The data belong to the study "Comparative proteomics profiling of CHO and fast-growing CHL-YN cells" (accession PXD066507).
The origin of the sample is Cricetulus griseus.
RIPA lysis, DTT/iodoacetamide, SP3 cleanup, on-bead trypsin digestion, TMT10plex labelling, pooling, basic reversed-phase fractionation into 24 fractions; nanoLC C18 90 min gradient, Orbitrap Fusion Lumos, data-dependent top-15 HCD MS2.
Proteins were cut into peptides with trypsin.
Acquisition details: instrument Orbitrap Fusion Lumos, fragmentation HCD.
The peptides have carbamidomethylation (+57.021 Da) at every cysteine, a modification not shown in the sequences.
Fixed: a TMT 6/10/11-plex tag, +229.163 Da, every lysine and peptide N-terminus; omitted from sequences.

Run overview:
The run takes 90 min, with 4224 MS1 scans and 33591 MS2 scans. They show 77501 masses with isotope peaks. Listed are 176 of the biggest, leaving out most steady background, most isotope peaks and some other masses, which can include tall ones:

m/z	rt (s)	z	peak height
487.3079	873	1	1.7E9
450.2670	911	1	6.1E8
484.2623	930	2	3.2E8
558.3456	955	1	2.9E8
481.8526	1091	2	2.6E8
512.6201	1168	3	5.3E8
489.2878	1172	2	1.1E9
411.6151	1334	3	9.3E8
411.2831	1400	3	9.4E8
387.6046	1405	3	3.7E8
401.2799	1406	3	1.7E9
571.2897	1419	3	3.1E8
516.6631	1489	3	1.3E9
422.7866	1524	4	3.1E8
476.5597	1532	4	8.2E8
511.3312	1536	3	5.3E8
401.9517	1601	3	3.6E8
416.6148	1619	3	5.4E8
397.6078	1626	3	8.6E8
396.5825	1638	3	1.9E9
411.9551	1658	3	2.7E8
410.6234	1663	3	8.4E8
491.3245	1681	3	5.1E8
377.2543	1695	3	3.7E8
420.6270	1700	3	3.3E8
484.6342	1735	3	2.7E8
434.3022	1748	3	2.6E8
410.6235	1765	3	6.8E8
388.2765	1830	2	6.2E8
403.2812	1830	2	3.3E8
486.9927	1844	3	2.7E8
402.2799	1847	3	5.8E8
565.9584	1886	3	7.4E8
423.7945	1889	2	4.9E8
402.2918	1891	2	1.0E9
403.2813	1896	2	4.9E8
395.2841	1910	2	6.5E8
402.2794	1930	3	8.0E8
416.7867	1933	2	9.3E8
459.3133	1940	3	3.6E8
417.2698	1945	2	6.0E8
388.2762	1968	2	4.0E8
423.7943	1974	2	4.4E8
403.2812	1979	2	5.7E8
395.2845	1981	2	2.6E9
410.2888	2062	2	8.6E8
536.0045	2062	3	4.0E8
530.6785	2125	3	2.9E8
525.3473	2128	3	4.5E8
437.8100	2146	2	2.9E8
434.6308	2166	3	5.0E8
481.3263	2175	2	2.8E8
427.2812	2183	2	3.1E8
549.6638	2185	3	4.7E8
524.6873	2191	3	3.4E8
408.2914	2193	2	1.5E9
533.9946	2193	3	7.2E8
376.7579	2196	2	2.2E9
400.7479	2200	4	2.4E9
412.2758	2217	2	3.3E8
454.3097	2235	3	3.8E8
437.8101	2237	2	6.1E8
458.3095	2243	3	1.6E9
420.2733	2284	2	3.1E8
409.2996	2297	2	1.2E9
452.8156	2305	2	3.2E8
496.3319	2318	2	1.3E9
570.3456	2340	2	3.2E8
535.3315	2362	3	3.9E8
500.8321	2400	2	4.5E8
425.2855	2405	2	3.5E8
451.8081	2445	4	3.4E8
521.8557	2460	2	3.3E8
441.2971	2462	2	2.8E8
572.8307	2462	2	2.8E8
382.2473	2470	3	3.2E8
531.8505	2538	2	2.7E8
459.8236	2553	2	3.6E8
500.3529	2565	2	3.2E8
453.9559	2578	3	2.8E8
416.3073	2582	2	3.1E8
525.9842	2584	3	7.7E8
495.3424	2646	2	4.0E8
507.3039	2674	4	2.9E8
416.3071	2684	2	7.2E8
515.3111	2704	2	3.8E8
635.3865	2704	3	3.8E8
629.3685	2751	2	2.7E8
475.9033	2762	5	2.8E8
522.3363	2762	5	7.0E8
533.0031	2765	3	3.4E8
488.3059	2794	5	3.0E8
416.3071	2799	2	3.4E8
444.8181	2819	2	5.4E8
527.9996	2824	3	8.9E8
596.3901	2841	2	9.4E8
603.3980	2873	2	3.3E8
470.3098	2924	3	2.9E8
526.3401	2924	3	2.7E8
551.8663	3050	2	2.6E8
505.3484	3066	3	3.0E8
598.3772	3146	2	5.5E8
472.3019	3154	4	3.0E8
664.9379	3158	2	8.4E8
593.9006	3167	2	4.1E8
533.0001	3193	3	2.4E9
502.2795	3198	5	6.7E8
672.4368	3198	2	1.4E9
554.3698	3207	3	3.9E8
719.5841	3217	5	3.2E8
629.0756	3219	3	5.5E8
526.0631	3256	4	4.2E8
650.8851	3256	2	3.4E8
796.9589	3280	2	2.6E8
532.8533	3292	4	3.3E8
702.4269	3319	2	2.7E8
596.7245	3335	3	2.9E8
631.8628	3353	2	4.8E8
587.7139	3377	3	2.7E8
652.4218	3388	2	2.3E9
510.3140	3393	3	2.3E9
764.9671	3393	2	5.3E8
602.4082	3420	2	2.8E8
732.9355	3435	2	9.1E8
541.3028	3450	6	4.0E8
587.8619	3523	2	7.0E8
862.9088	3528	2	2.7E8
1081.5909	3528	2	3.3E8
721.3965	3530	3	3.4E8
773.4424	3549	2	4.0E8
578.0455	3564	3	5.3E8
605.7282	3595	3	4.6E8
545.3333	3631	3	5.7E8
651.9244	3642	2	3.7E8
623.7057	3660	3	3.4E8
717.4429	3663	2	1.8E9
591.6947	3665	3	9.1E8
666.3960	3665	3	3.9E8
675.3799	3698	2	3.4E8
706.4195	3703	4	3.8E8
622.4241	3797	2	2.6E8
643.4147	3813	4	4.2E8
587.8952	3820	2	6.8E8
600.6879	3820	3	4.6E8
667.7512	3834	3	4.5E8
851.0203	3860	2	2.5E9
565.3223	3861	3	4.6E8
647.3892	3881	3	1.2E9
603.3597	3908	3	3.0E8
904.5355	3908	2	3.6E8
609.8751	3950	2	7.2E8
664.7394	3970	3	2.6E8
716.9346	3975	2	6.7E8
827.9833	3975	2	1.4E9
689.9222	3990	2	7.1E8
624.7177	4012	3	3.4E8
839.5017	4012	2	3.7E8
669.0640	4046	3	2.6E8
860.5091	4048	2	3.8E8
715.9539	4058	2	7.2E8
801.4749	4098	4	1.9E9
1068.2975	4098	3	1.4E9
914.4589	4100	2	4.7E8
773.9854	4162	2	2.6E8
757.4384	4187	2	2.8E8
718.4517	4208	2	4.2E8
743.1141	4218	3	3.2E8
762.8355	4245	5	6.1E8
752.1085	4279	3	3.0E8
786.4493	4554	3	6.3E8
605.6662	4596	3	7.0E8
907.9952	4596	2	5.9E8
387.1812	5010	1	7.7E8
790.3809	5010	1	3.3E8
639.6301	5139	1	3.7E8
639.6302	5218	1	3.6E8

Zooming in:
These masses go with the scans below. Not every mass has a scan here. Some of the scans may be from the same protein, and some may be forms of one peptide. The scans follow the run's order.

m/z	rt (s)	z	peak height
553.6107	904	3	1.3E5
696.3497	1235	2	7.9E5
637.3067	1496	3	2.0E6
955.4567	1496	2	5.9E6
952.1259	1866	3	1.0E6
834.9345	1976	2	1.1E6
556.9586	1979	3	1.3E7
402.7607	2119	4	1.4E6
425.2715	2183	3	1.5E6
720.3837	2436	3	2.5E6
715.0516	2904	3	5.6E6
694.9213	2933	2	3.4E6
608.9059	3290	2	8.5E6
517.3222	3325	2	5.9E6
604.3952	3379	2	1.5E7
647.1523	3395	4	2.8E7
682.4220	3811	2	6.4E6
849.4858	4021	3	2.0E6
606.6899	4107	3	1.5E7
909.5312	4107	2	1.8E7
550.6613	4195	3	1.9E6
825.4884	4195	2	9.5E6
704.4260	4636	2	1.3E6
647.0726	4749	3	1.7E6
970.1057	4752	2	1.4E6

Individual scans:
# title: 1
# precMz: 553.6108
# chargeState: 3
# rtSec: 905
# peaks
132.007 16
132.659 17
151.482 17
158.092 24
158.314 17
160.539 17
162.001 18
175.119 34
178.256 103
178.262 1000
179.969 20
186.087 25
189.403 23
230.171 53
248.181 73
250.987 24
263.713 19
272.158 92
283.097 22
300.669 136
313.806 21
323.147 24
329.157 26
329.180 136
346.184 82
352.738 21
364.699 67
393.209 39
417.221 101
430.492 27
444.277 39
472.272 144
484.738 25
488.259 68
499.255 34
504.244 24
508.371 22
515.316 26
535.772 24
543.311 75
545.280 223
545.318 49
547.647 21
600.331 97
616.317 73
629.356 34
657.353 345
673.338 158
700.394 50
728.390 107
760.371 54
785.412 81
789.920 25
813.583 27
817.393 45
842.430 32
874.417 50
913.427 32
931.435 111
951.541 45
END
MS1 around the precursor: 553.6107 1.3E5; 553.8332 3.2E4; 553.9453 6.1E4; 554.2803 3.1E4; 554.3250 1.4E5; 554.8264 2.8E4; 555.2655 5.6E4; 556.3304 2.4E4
Ranking:
  GGGAAGGAGGGSGAGAAGGGR, probability 0.99
From: Kelch domain-containing protein 10 (Klhdc10, A0A8C2LIL3)
Fragment assignments: 175.119 -> y1 | 346.184 -> y4 | 417.221 -> y5 | 488.259 -> y6 | 545.280 -> y7 | 616.317 -> y8 | 673.338 -> y9 | 760.371 -> y10 | 817.393 -> y11 | 874.417 -> y12 | 931.435 -> y13 | 472.272 -> b4 | 543.311 -> b5 | 600.331 -> b6 | 657.353 -> b7 | 728.390 -> b8 | 785.412 -> b9 | 842.430 -> b10 | 158.092 -> y1-NH3 | 329.157 -> y4-NH3 | 913.427 -> y13-H2O | 444.277 -> a4 | 515.316 -> a5 | 629.356 -> a7 | 700.394 -> a8 | 186.087 -> internal GGA | 230.171 -> tag ion

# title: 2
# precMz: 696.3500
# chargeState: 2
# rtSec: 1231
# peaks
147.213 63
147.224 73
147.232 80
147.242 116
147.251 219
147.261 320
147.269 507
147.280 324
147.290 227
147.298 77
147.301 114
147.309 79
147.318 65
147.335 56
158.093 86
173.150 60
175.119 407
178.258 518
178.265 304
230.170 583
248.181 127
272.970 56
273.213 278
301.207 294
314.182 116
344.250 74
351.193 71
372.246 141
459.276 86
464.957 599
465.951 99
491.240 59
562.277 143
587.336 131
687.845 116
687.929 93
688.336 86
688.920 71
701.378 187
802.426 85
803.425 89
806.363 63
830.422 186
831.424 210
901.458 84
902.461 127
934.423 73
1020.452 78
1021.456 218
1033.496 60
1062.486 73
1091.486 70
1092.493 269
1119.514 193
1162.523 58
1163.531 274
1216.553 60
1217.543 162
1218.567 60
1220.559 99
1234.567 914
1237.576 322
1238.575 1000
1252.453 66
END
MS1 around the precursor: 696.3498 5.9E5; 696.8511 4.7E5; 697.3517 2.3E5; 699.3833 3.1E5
Ranking:
  AASQNEACGVR, probability 0.99
From: KN motif and ankyrin repeat domain-containing protein 1 isoform X1 (Kank1, A0A8C2MR27)
Fragment assignments: 175.119 -> y1 | 491.240 -> y4 | 562.277 -> y5 | 1020.452 -> y9 | 1091.486 -> y10 | 301.207 -> b1 | 372.246 -> b2 | 459.276 -> b3 | 587.336 -> b4 | 701.378 -> b5 | 830.422 -> b6 | 901.458 -> b7 | 158.093 -> y1-NH3 | 314.182 -> y3-NH3 | 273.213 -> a1 | 344.250 -> a2 | 802.426 -> a6 | 230.170 -> tag ion | 803.425 -> a6 isotope

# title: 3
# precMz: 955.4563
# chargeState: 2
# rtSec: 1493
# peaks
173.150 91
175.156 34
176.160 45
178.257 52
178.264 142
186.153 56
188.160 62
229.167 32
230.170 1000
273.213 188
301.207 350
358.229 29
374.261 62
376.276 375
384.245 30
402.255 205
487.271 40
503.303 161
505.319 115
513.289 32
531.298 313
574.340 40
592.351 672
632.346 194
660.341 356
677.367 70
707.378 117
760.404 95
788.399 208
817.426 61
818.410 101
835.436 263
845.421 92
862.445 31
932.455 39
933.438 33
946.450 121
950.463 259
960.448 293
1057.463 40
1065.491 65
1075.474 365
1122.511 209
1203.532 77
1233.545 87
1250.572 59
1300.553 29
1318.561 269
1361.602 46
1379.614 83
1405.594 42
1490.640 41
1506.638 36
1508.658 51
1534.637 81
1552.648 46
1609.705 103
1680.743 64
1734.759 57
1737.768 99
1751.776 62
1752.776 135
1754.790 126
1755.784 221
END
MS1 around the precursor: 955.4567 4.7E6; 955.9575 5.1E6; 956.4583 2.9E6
Ranking:
  ATEEQGDDQDSEK, probability 0.99
From: Heterogeneous nuclear ribonucleoprotein U-like protein 2 (Hnrnpul2, A0A8C2MC73)
Fragment assignments: 376.276 -> y1 | 505.319 -> y2 | 592.351 -> y3 | 707.378 -> y4 | 835.436 -> y5 | 950.463 -> y6 | 1065.491 -> y7 | 1122.511 -> y8 | 1250.572 -> y9 | 1379.614 -> y10 | 1508.658 -> y11 | 1609.705 -> y12 | 301.207 -> b1 | 402.255 -> b2 | 531.298 -> b3 | 660.341 -> b4 | 788.399 -> b5 | 845.421 -> b6 | 960.448 -> b7 | 1075.474 -> b8 | 1203.532 -> b9 | 1318.561 -> b10 | 1405.594 -> b11 | 1534.637 -> b12 | 574.340 -> y3-H2O | 817.426 -> y5-H2O | 818.410 -> y5-NH3 | 932.455 -> y6-H2O | 933.438 -> y6-NH3 | 1233.545 -> y9-NH3 | 1361.602 -> y10-H2O | 1490.640 -> y11-H2O | 384.245 -> b2-H2O | 513.289 -> b3-H2O | 1057.463 -> b8-H2O | 1300.553 -> b10-H2O | 273.213 -> a1 | 374.261 -> a2 | 503.303 -> a3 | 632.346 -> a4 | 760.404 -> a5 | 1506.638 -> a12 | 946.450 -> parent-H2O++ | 230.170 -> tag ion

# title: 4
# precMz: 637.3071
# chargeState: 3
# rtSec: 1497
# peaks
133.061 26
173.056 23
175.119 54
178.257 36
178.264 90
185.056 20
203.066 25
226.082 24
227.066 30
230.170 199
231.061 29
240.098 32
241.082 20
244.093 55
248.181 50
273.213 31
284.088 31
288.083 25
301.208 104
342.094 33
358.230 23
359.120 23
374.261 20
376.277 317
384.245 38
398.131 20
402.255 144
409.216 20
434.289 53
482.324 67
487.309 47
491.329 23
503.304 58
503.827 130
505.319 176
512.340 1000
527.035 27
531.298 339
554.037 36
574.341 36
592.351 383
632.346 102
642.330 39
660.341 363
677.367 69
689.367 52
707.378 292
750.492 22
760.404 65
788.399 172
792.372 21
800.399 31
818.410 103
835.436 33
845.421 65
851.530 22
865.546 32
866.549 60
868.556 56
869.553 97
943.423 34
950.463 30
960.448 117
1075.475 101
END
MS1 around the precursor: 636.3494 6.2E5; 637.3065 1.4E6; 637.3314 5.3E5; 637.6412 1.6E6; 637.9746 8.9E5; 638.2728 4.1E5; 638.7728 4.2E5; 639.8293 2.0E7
Same neutral mass as scan 3, at another charge and at about the same time. The peaks in common include scan 3's b7, b8, y1, y2, y3, y4, y5 and y6.
Ranking:
  ATEEQGDDQDSEK, probability 0.99
From: Heterogeneous nuclear ribonucleoprotein U-like protein 2 (Hnrnpul2, A0A8C2MC73)
Fragment assignments: 376.277 -> y1 | 505.319 -> y2 | 592.351 -> y3 | 707.378 -> y4 | 835.436 -> y5 | 950.463 -> y6 | 301.208 -> b1 | 402.255 -> b2 | 531.298 -> b3 | 660.341 -> b4 | 788.399 -> b5 | 845.421 -> b6 | 960.448 -> b7 | 1075.475 -> b8 | 487.309 -> y2-H2O | 574.341 -> y3-H2O | 689.367 -> y4-H2O | 818.410 -> y5-NH3 | 409.216 -> y5-H2O++ | 384.245 -> b2-H2O | 642.330 -> b4-H2O | 943.423 -> b7-NH3 | 273.213 -> a1 | 374.261 -> a2 | 503.304 -> a3 | 632.346 -> a4 | 760.404 -> a5 | 173.056 -> internal GD | 185.056 -> internal DS-H2O | 203.066 -> internal DS | 231.061 -> internal DD | 244.093 -> internal DQ | 288.083 -> internal GDD | 359.120 -> internal DDQ | 230.170 -> tag ion

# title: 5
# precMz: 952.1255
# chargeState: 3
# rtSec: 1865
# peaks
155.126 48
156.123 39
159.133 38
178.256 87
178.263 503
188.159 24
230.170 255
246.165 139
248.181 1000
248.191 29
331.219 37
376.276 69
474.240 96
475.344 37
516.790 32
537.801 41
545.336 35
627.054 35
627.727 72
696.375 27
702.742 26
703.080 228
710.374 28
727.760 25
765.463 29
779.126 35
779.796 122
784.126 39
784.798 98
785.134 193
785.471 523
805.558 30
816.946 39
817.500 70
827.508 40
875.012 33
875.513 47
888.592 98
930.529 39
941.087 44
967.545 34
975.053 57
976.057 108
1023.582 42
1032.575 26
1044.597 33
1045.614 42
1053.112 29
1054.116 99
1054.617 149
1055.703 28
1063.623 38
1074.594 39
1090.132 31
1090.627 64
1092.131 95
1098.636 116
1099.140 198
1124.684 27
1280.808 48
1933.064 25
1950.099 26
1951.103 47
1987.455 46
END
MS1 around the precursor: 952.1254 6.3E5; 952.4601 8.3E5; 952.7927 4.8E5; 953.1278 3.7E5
Ranking: unidentified

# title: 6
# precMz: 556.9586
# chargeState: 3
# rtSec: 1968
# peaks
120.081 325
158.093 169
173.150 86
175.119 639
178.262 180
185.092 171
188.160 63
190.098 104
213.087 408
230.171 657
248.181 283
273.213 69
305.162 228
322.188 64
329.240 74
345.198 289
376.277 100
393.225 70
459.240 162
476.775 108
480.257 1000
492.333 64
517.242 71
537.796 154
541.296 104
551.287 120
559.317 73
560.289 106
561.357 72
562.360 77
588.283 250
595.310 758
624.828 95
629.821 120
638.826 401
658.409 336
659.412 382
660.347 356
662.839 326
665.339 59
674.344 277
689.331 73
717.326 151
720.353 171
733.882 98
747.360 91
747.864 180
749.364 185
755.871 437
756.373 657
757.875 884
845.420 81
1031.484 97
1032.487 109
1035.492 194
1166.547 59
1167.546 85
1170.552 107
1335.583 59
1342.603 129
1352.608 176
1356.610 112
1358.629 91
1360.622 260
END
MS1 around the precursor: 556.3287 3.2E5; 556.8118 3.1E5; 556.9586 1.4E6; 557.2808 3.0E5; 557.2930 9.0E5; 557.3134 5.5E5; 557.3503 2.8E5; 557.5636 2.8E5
Ranking:
  DNEEKDSAFR, probability 0.99
From: Transportin-1 (H671_2g5755, A0A061IFX0)
Fragment assignments: 175.119 -> y1 | 322.188 -> y2 | 393.225 -> y3 | 480.257 -> y4 | 476.775 -> y6++ | 541.296 -> y7++ | 662.839 -> y9++ | 345.198 -> b1 | 459.240 -> b2 | 588.283 -> b3 | 717.326 -> b4 | 537.796 -> b5++ | 595.310 -> b6++ | 638.826 -> b7++ | 674.344 -> b8++ | 158.093 -> y1-NH3 | 305.162 -> y2-NH3 | 629.821 -> b7-H2O++ | 665.339 -> b8-H2O++ | 560.289 -> a3 | 689.331 -> a4 | 551.287 -> parent-NH3+++ | 120.081 -> immonium F | 230.171 -> tag ion

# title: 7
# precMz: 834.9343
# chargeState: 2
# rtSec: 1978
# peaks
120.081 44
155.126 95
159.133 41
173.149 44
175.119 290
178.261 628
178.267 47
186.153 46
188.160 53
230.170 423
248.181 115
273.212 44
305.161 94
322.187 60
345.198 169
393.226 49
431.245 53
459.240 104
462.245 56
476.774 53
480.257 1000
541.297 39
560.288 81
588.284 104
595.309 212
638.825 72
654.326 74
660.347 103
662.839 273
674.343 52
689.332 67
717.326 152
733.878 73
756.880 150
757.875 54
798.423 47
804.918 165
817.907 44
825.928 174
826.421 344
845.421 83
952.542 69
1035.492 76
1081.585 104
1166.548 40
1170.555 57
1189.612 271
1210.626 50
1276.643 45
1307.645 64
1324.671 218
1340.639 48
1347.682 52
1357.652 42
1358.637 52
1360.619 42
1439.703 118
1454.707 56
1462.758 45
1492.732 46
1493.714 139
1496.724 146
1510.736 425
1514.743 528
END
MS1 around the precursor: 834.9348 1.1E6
The same neutral mass as scan 6, at another charge and at about the same time. The peaks in common include scan 6's b8++, y1, y2, y3, y4, y6++, y7++ and y9++.
Ranking:
  DNEEKDSAFR, probability 0.99
From: Transportin-1 (H671_2g5755, A0A061IFX0)
Fragment assignments: 175.119 -> y1 | 322.187 -> y2 | 393.226 -> y3 | 480.257 -> y4 | 952.542 -> y6 | 476.774 -> y6++ | 1081.585 -> y7 | 541.297 -> y7++ | 1210.626 -> y8 | 1324.671 -> y9 | 662.839 -> y9++ | 345.198 -> b1 | 459.240 -> b2 | 588.284 -> b3 | 717.326 -> b4 | 1189.612 -> b6 | 595.309 -> b6++ | 1276.643 -> b7 | 638.825 -> b7++ | 1347.682 -> b8 | 674.343 -> b8++ | 305.161 -> y2-NH3 | 462.245 -> y4-H2O | 1307.645 -> y9-NH3 | 654.326 -> y9-NH3++ | 431.245 -> a2 | 560.288 -> a3 | 689.332 -> a4 | 825.928 -> parent-H2O++ | 826.421 -> parent-NH3++ | 120.081 -> immonium F | 230.170 -> tag ion

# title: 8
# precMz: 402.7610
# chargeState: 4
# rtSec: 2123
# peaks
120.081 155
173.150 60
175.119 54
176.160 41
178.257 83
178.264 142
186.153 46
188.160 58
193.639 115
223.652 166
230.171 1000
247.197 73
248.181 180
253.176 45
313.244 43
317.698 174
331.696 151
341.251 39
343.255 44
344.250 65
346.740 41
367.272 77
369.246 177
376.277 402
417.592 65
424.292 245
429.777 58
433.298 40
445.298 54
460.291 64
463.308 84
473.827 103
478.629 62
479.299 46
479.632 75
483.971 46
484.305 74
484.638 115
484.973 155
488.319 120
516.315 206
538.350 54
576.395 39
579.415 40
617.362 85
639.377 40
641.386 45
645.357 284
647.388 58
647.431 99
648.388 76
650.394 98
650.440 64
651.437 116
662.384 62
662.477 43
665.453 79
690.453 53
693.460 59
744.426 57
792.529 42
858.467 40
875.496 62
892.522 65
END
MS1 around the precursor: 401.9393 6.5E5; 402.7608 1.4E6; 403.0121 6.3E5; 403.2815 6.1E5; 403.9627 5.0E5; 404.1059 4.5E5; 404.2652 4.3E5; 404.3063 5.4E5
Ranking:
  RFEVNKK, probability 0.99
From: Zinc finger matrin-type protein 2 (Zmat2, G3I598)
Fragment assignments: 376.277 -> y1 | 367.272 -> y2++ | 424.292 -> y3++ | 473.827 -> y4++ | 538.350 -> y5++ | 193.639 -> b1++ | 662.384 -> b3 | 331.696 -> b3++ | 875.496 -> b5 | 516.315 -> b2-NH3 | 645.357 -> b3-NH3 | 744.426 -> b4-NH3 | 858.467 -> b5-NH3 | 120.081 -> immonium F | 230.171 -> tag ion

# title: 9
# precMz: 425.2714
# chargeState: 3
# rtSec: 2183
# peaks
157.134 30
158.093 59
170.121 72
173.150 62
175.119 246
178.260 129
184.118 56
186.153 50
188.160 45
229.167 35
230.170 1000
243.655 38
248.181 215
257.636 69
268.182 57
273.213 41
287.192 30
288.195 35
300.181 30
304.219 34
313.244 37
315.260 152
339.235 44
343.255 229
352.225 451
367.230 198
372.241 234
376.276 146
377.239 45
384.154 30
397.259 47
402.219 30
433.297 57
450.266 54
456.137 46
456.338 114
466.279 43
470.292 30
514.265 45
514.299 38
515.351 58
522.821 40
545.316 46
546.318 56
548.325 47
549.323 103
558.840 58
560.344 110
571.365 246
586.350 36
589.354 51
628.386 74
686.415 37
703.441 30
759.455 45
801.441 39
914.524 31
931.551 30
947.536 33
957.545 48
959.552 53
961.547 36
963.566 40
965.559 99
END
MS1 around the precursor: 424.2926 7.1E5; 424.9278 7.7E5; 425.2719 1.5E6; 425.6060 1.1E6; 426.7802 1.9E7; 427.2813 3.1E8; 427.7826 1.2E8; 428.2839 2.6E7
Ranking:
  ILDGNKR, probability 0.95
From: a variant or close relative of Transportin-1 (H671_2g5755, A0A061IFX0)
Fragment assignments: 175.119 -> y1 | 703.441 -> y4 | 352.225 -> y4++ | 931.551 -> y6 | 466.279 -> y6++ | 343.255 -> b1 | 456.338 -> b2 | 571.365 -> b3 | 628.386 -> b4 | 158.093 -> y1-NH3 | 515.351 -> y2-NH3 | 686.415 -> y4-NH3 | 801.441 -> y5-NH3 | 914.524 -> y6-NH3 | 315.260 -> a1 | 230.170 -> tag ion

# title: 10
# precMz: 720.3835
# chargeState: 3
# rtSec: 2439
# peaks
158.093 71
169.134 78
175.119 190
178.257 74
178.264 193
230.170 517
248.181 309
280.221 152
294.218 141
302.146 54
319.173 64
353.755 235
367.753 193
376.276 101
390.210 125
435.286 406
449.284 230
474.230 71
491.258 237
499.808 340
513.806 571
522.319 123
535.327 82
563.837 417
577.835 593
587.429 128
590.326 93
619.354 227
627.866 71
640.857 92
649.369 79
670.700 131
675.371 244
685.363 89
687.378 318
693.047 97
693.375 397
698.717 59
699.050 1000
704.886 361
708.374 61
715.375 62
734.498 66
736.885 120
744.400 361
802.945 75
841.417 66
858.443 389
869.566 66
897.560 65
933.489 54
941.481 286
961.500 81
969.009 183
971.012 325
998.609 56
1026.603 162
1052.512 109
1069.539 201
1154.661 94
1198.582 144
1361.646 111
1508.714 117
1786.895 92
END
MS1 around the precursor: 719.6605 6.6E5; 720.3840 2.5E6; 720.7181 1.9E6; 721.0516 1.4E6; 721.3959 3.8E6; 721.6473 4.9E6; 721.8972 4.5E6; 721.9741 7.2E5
Ranking:
  KFYEQM[+15.9949]NGPVTAGSR, probability 0.99
From: Elongation factor 1-delta (H671_2g6374, A0A061IHT6)
Fragment assignments: 175.119 -> y1 | 319.173 -> y3 | 390.210 -> y4 | 491.258 -> y5 | 590.326 -> y6 | 687.378 -> y7 | 744.400 -> y8 | 858.443 -> y9 | 587.429 -> b1 | 294.218 -> b1++ | 734.498 -> b2 | 367.753 -> b2++ | 897.560 -> b3 | 449.284 -> b3++ | 1026.603 -> b4 | 513.806 -> b4++ | 1154.661 -> b5 | 577.835 -> b5++ | 708.374 -> b7++ | 736.885 -> b8++ | 158.093 -> y1-NH3 | 302.146 -> y3-NH3 | 474.230 -> y5-NH3 | 841.417 -> y9-NH3 | 941.481 -> y10-CH4SO | 1069.539 -> y11-CH4SO | 1198.582 -> y12-CH4SO | 1361.646 -> y13-CH4SO | 1508.714 -> y14-CH4SO | 869.566 -> a3 | 998.609 -> a4 | 699.050 -> parent-CH4SO+++ | 230.170 -> tag ion

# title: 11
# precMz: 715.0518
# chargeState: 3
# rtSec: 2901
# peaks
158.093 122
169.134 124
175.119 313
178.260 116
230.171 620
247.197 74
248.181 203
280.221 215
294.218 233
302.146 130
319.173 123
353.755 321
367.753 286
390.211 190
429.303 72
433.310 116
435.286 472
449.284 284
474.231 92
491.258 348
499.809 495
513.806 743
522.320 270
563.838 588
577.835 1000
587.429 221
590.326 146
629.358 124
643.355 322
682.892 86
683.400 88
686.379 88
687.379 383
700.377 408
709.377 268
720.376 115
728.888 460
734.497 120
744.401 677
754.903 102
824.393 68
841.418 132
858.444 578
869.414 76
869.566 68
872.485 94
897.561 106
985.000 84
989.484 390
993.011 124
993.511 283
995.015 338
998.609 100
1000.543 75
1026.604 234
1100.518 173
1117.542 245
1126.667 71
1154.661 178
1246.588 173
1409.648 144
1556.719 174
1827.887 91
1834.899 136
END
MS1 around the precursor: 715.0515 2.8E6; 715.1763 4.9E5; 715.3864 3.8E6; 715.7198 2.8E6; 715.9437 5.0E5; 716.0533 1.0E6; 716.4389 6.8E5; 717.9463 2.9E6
Compared with scan 10, the neutral mass is about 16.00 Da lighter. Recurring here: scan 10's y1, y3, y4, y5, y6, y7, y8 and y9. Shifted by that mass, divided by the ion's charge: scan 10's b7++ to 700.377, b8++ to 728.888.
Ranking:
  KFYEQMNGPVTAGSR, probability 0.99
From: Elongation factor 1-delta (H671_2g6374, A0A061IHT6)
Fragment assignments: 175.119 -> y1 | 319.173 -> y3 | 390.211 -> y4 | 491.258 -> y5 | 590.326 -> y6 | 687.379 -> y7 | 744.401 -> y8 | 858.444 -> y9 | 989.484 -> y10 | 1117.542 -> y11 | 1246.588 -> y12 | 1409.648 -> y13 | 1556.719 -> y14 | 587.429 -> b1 | 294.218 -> b1++ | 734.497 -> b2 | 367.753 -> b2++ | 897.561 -> b3 | 449.284 -> b3++ | 1026.604 -> b4 | 513.806 -> b4++ | 1154.661 -> b5 | 577.835 -> b5++ | 643.355 -> b6++ | 700.377 -> b7++ | 728.888 -> b8++ | 158.093 -> y1-NH3 | 302.146 -> y3-NH3 | 474.231 -> y5-NH3 | 841.418 -> y9-NH3 | 1100.518 -> y11-NH3 | 720.376 -> b8-NH3++ | 869.566 -> a3 | 998.609 -> a4 | 1126.667 -> a5 | 709.377 -> parent-NH3+++ | 230.171 -> tag ion

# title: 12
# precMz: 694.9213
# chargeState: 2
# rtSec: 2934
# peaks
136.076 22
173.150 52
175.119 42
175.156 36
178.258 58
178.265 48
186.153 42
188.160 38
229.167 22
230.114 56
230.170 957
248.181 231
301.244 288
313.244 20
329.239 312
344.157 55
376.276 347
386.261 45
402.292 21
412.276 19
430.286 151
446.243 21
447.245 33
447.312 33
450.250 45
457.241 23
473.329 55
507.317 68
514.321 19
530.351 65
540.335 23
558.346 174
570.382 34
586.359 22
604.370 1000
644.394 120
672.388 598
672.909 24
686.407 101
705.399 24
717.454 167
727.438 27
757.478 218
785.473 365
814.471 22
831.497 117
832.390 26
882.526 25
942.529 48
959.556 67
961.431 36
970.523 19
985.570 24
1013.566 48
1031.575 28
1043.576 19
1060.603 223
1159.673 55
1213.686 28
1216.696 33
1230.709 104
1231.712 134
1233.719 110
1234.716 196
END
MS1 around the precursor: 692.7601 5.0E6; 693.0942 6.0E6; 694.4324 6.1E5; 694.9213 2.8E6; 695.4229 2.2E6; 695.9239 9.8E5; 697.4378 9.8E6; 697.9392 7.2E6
Ranking:
  VTQNLPMK, probability 0.99
From: Heterogeneous nuclear ribonucleoprotein U-like protein 2 (Hnrnpul2, A0A8C2MC73)
Fragment assignments: 376.276 -> y1 | 507.317 -> y2 | 604.370 -> y3 | 717.454 -> y4 | 831.497 -> y5 | 959.556 -> y6 | 1060.603 -> y7 | 329.239 -> b1 | 430.286 -> b2 | 558.346 -> b3 | 672.388 -> b4 | 785.473 -> b5 | 882.526 -> b6 | 1013.566 -> b7 | 586.359 -> y3-H2O | 814.471 -> y5-NH3 | 942.529 -> y6-NH3 | 1043.576 -> y7-NH3 | 412.276 -> b2-H2O | 540.335 -> b3-H2O | 301.244 -> a1 | 402.292 -> a2 | 530.351 -> a3 | 644.394 -> a4 | 757.478 -> a5 | 985.570 -> a7 | 686.407 -> parent-NH3++ | 230.114 -> internal TQ | 344.157 -> internal TQN | 457.241 -> internal TQNL | 230.170 -> tag ion

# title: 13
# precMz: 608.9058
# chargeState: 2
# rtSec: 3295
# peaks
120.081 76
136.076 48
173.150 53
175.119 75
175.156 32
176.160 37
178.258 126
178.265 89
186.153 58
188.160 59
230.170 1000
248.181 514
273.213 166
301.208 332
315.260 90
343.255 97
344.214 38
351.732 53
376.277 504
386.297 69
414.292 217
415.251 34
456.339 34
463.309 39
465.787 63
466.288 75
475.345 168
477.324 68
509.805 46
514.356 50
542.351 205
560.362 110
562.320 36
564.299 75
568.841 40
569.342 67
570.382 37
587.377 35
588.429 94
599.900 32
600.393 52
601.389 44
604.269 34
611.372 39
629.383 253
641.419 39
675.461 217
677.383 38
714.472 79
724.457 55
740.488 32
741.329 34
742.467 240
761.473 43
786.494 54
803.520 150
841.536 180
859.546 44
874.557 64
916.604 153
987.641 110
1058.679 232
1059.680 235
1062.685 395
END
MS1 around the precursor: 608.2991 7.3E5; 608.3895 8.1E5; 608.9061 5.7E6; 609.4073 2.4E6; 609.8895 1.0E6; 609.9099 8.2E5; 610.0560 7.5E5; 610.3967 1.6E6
Ranking:
  ALQSLVK, probability 0.99
From: Deoxyribonuclease-2-alpha (Dnase2, G3HCX3)
Fragment assignments: 376.277 -> y1 | 475.345 -> y2 | 588.429 -> y3 | 675.461 -> y4 | 803.520 -> y5 | 916.604 -> y6 | 301.208 -> b1 | 414.292 -> b2 | 542.351 -> b3 | 629.383 -> b4 | 742.467 -> b5 | 841.536 -> b6 | 786.494 -> y5-NH3 | 611.372 -> b4-H2O | 724.457 -> b5-H2O | 273.213 -> a1 | 386.297 -> a2 | 514.356 -> a3 | 601.389 -> a4 | 714.472 -> a5 | 599.900 -> parent-H2O++ | 600.393 -> parent-NH3++ | 230.170 -> tag ion

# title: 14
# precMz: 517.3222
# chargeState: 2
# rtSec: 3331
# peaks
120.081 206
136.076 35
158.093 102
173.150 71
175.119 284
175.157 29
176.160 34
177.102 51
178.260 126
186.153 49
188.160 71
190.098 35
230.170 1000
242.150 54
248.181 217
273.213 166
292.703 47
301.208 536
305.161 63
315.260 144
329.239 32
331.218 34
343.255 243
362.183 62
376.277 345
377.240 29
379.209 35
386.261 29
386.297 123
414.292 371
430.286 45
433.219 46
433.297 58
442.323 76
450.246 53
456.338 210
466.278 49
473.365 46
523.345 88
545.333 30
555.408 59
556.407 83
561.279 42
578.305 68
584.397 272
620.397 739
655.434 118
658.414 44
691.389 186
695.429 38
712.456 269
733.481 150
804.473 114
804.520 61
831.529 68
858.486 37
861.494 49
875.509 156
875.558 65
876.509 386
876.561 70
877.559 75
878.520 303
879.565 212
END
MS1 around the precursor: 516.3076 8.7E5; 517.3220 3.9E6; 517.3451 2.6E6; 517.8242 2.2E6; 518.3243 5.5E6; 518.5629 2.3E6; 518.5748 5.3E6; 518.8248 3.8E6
Ranking:
  LLQAGFR, probability 0.99
From: Aspartyl aminopeptidase (Dnpep, A0A9J7F7L7)
Fragment assignments: 175.119 -> y1 | 379.209 -> y3 | 450.246 -> y4 | 578.305 -> y5 | 691.389 -> y6 | 343.255 -> b1 | 456.338 -> b2 | 584.397 -> b3 | 655.434 -> b4 | 712.456 -> b5 | 158.093 -> y1-NH3 | 305.161 -> y2-NH3 | 362.183 -> y3-NH3 | 433.219 -> y4-NH3 | 561.279 -> y5-NH3 | 695.429 -> b5-NH3 | 315.260 -> a1 | 556.407 -> a3 | 120.081 -> immonium F | 230.170 -> tag ion

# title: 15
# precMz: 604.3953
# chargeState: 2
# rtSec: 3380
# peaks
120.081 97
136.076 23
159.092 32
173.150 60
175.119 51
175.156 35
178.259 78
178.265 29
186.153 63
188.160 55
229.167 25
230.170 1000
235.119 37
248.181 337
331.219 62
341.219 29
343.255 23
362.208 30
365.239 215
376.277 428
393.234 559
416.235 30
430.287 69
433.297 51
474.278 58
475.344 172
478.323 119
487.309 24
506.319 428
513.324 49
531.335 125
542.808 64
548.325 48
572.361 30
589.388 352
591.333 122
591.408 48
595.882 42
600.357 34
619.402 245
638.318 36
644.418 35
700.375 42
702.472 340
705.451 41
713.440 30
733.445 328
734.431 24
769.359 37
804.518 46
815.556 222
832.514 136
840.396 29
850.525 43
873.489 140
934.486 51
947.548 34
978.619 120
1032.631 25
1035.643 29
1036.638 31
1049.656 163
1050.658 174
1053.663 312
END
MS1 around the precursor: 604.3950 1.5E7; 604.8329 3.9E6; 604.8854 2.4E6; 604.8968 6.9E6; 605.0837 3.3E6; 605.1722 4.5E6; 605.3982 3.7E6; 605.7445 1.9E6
Ranking:
  YIIGVGK, probability 0.90
From: Integrin alpha-L (H671_3g10200, A0A061IDX3)
Fragment assignments: 376.277 -> y1 | 433.297 -> y2 | 589.388 -> y4 | 702.472 -> y5 | 815.556 -> y6 | 393.234 -> b1 | 506.319 -> b2 | 619.402 -> b3 | 832.514 -> b6 | 572.361 -> y4-NH3 | 365.239 -> a1 | 478.323 -> a2 | 591.408 -> a3 | 804.518 -> a6 | 595.882 -> parent-NH3++ | 136.076 -> immonium Y | 230.170 -> tag ion

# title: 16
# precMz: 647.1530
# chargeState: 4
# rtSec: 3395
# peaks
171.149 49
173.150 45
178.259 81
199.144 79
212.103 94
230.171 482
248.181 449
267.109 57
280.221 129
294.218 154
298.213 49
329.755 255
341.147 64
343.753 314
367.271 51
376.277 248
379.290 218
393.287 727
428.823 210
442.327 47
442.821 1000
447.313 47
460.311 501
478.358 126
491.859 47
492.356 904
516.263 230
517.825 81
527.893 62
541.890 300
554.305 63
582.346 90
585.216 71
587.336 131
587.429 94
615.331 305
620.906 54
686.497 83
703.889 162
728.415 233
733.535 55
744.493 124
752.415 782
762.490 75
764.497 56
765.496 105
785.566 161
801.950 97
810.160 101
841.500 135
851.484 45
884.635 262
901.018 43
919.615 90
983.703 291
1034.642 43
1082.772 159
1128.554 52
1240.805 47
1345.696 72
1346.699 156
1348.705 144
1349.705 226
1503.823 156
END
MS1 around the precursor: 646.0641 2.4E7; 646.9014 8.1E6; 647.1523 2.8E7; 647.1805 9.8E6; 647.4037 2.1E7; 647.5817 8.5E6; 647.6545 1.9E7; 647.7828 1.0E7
Ranking:
  KVVVVVPNEEDWKK, probability 0.99
From: Heterogeneous nuclear ribonucleoprotein U-like protein 2 (Hnrnpul2, A0A8C2MC73)
Fragment assignments: 376.277 -> y1 | 733.535 -> y2 | 367.271 -> y2++ | 919.615 -> y3 | 460.311 -> y3++ | 1034.642 -> y4 | 517.825 -> y4++ | 582.346 -> y5++ | 703.889 -> y7++ | 1503.823 -> y8 | 752.415 -> y8++ | 801.950 -> y9++ | 851.484 -> y10++ | 901.018 -> y11++ | 587.429 -> b1 | 294.218 -> b1++ | 686.497 -> b2 | 343.753 -> b2++ | 785.566 -> b3 | 393.287 -> b3++ | 884.635 -> b4 | 442.821 -> b4++ | 983.703 -> b5 | 492.356 -> b5++ | 1082.772 -> b6 | 541.890 -> b6++ | 171.149 -> internal VV-CO | 199.144 -> internal VV | 212.103 -> internal PN | 298.213 -> internal VVV | 341.147 -> internal PNE | 585.216 -> internal PNEED | 230.171 -> tag ion

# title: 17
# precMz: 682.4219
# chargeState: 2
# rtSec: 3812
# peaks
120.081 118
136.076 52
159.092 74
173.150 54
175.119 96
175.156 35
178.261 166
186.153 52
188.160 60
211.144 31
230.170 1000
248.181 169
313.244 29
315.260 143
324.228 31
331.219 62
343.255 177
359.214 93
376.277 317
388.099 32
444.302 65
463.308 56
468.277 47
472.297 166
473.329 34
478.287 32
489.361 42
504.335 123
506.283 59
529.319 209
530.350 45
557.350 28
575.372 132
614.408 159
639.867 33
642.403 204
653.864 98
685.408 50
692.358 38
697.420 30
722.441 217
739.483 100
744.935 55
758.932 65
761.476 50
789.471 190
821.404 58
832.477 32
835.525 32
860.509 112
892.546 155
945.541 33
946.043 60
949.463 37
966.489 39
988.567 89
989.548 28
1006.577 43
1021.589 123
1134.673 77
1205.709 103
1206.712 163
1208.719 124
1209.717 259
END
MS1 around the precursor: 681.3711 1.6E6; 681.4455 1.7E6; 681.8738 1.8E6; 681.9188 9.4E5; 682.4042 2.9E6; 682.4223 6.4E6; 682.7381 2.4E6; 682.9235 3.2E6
Ranking:
  LEGIFAQK, probability 0.99
From: Deoxyribonuclease-2-alpha (Dnase2, G3HCX3)
Fragment assignments: 376.277 -> y1 | 504.335 -> y2 | 575.372 -> y3 | 722.441 -> y4 | 835.525 -> y5 | 892.546 -> y6 | 1021.589 -> y7 | 343.255 -> b1 | 472.297 -> b2 | 529.319 -> b3 | 642.403 -> b4 | 789.471 -> b5 | 860.509 -> b6 | 988.567 -> b7 | 315.260 -> a1 | 444.302 -> a2 | 614.408 -> a4 | 761.476 -> a5 | 120.081 -> immonium F | 230.170 -> tag ion

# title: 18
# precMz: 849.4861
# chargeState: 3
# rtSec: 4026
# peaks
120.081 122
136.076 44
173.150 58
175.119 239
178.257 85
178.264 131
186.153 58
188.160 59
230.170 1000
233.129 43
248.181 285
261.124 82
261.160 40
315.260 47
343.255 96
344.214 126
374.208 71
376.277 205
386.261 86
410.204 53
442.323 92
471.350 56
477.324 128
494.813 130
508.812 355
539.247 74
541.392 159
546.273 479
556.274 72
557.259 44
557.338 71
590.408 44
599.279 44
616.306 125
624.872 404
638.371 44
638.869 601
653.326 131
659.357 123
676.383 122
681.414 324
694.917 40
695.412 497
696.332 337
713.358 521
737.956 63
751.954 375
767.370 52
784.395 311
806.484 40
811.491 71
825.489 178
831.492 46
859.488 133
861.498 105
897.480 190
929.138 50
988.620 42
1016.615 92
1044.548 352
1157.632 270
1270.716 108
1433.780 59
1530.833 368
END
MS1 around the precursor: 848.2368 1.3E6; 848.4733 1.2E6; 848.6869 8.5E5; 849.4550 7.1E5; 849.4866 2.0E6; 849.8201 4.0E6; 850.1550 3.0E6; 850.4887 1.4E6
Ranking:
  NSDLKPYIIFIAPPSQER, probability 0.99
From: Protein PALS1 (Mpp5, G3H1M7)
Fragment assignments: 175.119 -> y1 | 616.306 -> y5 | 713.358 -> y6 | 784.395 -> y7 | 897.480 -> y8 | 1044.548 -> y9 | 1157.632 -> y10 | 1270.716 -> y11 | 1433.780 -> y12 | 1530.833 -> y13 | 344.214 -> b1 | 546.273 -> b3 | 659.357 -> b4 | 1016.615 -> b5 | 508.812 -> b5++ | 557.338 -> b6++ | 638.869 -> b7++ | 695.412 -> b8++ | 751.954 -> b9++ | 825.489 -> b10++ | 599.279 -> y5-NH3 | 696.332 -> y6-NH3 | 767.370 -> y7-NH3 | 988.620 -> a5 | 233.129 -> internal PY-CO | 261.124 -> internal PY | 261.160 -> internal IF | 374.208 -> internal PYI | 410.204 -> internal PPSQ | 471.350 -> internal LK | 539.247 -> internal PPSQE | 120.081 -> immonium F | 136.076 -> immonium Y | 230.170 -> tag ion

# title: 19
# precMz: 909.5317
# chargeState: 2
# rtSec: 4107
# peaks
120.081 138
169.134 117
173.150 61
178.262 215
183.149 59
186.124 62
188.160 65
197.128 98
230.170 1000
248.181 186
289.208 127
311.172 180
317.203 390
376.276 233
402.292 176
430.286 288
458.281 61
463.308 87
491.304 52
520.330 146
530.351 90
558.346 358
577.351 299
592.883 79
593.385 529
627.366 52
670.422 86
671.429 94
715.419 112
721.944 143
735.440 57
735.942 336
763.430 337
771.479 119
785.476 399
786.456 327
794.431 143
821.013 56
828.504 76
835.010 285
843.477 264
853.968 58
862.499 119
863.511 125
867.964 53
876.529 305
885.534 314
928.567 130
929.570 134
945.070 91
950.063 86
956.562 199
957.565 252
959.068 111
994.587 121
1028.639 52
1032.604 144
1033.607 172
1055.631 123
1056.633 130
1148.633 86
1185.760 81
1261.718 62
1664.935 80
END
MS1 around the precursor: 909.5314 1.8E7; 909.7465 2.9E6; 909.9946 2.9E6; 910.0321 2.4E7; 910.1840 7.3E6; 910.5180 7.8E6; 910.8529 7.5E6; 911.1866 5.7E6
Ranking:
  SIQLDGLVWGGSK, probability 0.99
From: Elongation factor 1-delta (H671_2g6374, A0A061IHT6)
Fragment assignments: 376.276 -> y1 | 463.308 -> y2 | 520.330 -> y3 | 577.351 -> y4 | 763.430 -> y5 | 862.499 -> y6 | 1032.604 -> y8 | 317.203 -> b1 | 430.286 -> b2 | 558.346 -> b3 | 671.429 -> b4 | 786.456 -> b5 | 843.477 -> b6 | 956.562 -> b7 | 1055.631 -> b8 | 957.565 -> y7-H2O | 289.208 -> a1 | 402.292 -> a2 | 530.351 -> a3 | 928.567 -> a7 | 230.170 -> tag ion | 929.570 -> a7 isotope | 1033.607 -> y8 isotope | 1056.633 -> b8 isotope

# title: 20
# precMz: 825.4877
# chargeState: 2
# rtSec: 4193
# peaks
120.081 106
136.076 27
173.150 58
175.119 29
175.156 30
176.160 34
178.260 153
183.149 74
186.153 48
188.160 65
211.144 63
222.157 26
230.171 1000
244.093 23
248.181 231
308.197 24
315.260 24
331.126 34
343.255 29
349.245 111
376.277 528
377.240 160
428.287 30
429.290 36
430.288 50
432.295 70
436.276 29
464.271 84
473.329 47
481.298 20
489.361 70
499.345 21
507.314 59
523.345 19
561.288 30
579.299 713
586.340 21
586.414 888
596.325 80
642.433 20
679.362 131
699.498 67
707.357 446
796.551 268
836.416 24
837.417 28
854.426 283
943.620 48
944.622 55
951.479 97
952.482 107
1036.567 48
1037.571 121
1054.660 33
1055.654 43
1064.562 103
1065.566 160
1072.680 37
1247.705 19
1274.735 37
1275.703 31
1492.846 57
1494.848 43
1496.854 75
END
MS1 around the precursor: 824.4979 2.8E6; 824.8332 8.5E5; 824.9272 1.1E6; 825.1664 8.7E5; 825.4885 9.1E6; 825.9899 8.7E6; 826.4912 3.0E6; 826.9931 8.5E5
Ranking:
  FSDQFPLPLK, probability 0.99
From: Transportin-1 (H671_2g5755, A0A061IFX0)
Fragment assignments: 376.277 -> y1 | 489.361 -> y2 | 586.414 -> y3 | 699.498 -> y4 | 796.551 -> y5 | 943.620 -> y6 | 377.240 -> b1 | 464.271 -> b2 | 579.299 -> b3 | 707.357 -> b4 | 854.426 -> b5 | 951.479 -> b6 | 1064.562 -> b7 | 1054.660 -> y7-NH3 | 561.288 -> b3-H2O | 836.416 -> b5-H2O | 349.245 -> a1 | 436.276 -> a2 | 679.362 -> a4 | 1036.567 -> a7 | 183.149 -> internal PL-CO | 211.144 -> internal PL | 244.093 -> internal DQ | 308.197 -> internal PLP | 331.126 -> internal SDQ | 120.081 -> immonium F | 230.171 -> tag ion | 944.622 -> y6 isotope | 952.482 -> b6 isotope | 1055.654 -> y7-NH3 isotope

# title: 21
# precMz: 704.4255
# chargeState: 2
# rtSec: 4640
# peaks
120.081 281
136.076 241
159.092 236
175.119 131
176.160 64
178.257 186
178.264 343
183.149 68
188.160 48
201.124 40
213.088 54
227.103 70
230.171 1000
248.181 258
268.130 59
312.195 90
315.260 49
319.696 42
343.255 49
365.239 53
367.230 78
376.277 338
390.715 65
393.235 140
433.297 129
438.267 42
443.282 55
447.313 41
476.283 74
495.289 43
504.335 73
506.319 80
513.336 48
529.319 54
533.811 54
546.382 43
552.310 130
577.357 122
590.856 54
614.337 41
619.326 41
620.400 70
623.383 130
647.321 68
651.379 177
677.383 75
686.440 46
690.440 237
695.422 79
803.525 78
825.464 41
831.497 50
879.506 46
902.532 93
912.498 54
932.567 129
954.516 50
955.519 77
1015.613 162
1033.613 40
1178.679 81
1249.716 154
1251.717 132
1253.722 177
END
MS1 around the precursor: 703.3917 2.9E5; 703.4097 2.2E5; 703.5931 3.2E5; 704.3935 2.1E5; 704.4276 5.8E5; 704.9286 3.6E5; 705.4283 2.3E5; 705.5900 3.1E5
Ranking:
  YLALLETLSR, probability 0.99
From: Solute carrier family 12 member 9 (Slc12a9, A0A8C2QDJ9)
Fragment assignments: 175.119 -> y1 | 476.283 -> y4 | 831.497 -> y7 | 902.532 -> y8 | 1015.613 -> y9 | 393.235 -> b1 | 506.319 -> b2 | 577.357 -> b3 | 690.440 -> b4 | 803.525 -> b5 | 932.567 -> b6 | 1033.613 -> b7 | 365.239 -> a1 | 695.422 -> parent-H2O++ | 136.076 -> immonium Y | 230.171 -> tag ion

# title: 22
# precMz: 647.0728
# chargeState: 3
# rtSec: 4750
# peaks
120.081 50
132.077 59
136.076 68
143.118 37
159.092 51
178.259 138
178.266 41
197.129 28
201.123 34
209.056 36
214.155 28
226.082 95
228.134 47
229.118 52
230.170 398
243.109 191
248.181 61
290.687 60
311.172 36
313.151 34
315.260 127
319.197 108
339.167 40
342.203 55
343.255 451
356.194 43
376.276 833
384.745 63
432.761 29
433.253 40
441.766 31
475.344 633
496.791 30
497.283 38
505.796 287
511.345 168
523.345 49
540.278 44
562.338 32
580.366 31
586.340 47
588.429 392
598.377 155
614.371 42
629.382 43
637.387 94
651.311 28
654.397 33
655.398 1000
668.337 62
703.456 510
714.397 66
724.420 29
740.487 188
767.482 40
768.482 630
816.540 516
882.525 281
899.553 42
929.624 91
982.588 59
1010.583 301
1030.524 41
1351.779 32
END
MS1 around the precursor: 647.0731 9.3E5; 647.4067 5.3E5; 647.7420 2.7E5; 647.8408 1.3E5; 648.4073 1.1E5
Ranking:
  IPASGINQILDLVK, probability 0.99
From: DNA primase large subunit (I79_016555, G3HZP7)
Fragment assignments: 376.276 -> y1 | 475.344 -> y2 | 588.429 -> y3 | 703.456 -> y4 | 816.540 -> y5 | 929.624 -> y6 | 343.255 -> b1 | 511.345 -> b3 | 598.377 -> b4 | 655.398 -> b5 | 768.482 -> b6 | 882.525 -> b7 | 1010.583 -> b8 | 1351.779 -> b11 | 580.366 -> b4-H2O | 637.387 -> b5-H2O | 315.260 -> a1 | 740.487 -> a6 | 982.588 -> a8 | 201.123 -> internal LD-CO | 228.134 -> internal IN | 229.118 -> internal LD | 243.109 -> internal NQ | 313.151 -> internal PASG | 342.203 -> internal ILD | 356.194 -> internal INQ | 540.278 -> internal PASGIN | 230.170 -> tag ion

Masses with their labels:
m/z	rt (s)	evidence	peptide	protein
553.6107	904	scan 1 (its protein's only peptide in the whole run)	GGGAAGGAGGGSGAGAAGGGR	Klhdc10 (rests on one peptide)
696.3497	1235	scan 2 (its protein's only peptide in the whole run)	AASQNEACGVR	Kank1 (rests on one peptide)
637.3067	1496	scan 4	ATEEQGDDQDSEK	Hnrnpul2
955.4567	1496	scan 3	ATEEQGDDQDSEK	Hnrnpul2
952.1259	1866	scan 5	unlabelled	-
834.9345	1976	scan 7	DNEEKDSAFR	Transportin-1 (A0A061IFX0)
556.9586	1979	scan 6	DNEEKDSAFR	Transportin-1 (A0A061IFX0)
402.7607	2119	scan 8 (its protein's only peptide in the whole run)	RFEVNKK	Zmat2 (rests on one peptide)
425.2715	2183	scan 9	ILDGNKR	a variant or close relative of Transportin-1 (A0A061IFX0)
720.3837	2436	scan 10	KFYEQM[+15.9949]NGPVTAGSR	Elongation factor 1-delta (A0A061IHT6)
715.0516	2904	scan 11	KFYEQMNGPVTAGSR	Elongation factor 1-delta (A0A061IHT6)
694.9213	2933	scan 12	VTQNLPMK	Hnrnpul2
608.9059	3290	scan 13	ALQSLVK	Dnase2
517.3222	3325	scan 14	LLQAGFR	Dnpep
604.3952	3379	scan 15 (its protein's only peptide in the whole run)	YIIGVGK	Integrin alpha-L (A0A061IDX3) (rests on one peptide)
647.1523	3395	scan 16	KVVVVVPNEEDWKK	Hnrnpul2
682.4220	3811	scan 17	LEGIFAQK	Dnase2
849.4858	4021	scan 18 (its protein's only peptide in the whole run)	NSDLKPYIIFIAPPSQER	Mpp5 (rests on one peptide)
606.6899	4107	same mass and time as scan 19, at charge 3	SIQLDGLVWGGSK	Elongation factor 1-delta (A0A061IHT6)
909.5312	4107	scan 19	SIQLDGLVWGGSK	Elongation factor 1-delta (A0A061IHT6)
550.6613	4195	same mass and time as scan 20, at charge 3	FSDQFPLPLK	Transportin-1 (A0A061IFX0)
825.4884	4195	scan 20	FSDQFPLPLK	Transportin-1 (A0A061IFX0)
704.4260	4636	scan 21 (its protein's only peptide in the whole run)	YLALLETLSR	Slc12a9 (rests on one peptide)
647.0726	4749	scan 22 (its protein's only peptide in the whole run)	IPASGINQILDLVK	DNA primase large subunit (G3HZP7) (rests on one peptide)
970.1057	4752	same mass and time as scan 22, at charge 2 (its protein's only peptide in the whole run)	IPASGINQILDLVK	DNA primase large subunit (G3HZP7) (rests on one peptide)

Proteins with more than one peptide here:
- Scans 3, 4, 12 and 16: 3 peptides of Heterogeneous nuclear ribonucleoprotein U-like protein 2 (Hnrnpul2, A0A8C2MC73). These scans cover residues 173-185, 296-303 and 556-569 of its 745 residues.
- Scans 6, 7, 9 and 20: 3 peptides of Transportin-1 (H671_2g5755, A0A061IFX0) or of its close relatives.
- Scans 10, 11 and 19: 2 peptides of Elongation factor 1-delta (H671_2g6374, A0A061IHT6). These scans cover residues 494-508 and 709-721 of its 770 residues.
- Scans 13 and 17: 2 peptides of Deoxyribonuclease-2-alpha (Dnase2, G3HCX3). These scans cover residues 189-196 and 339-345 of its 371 residues.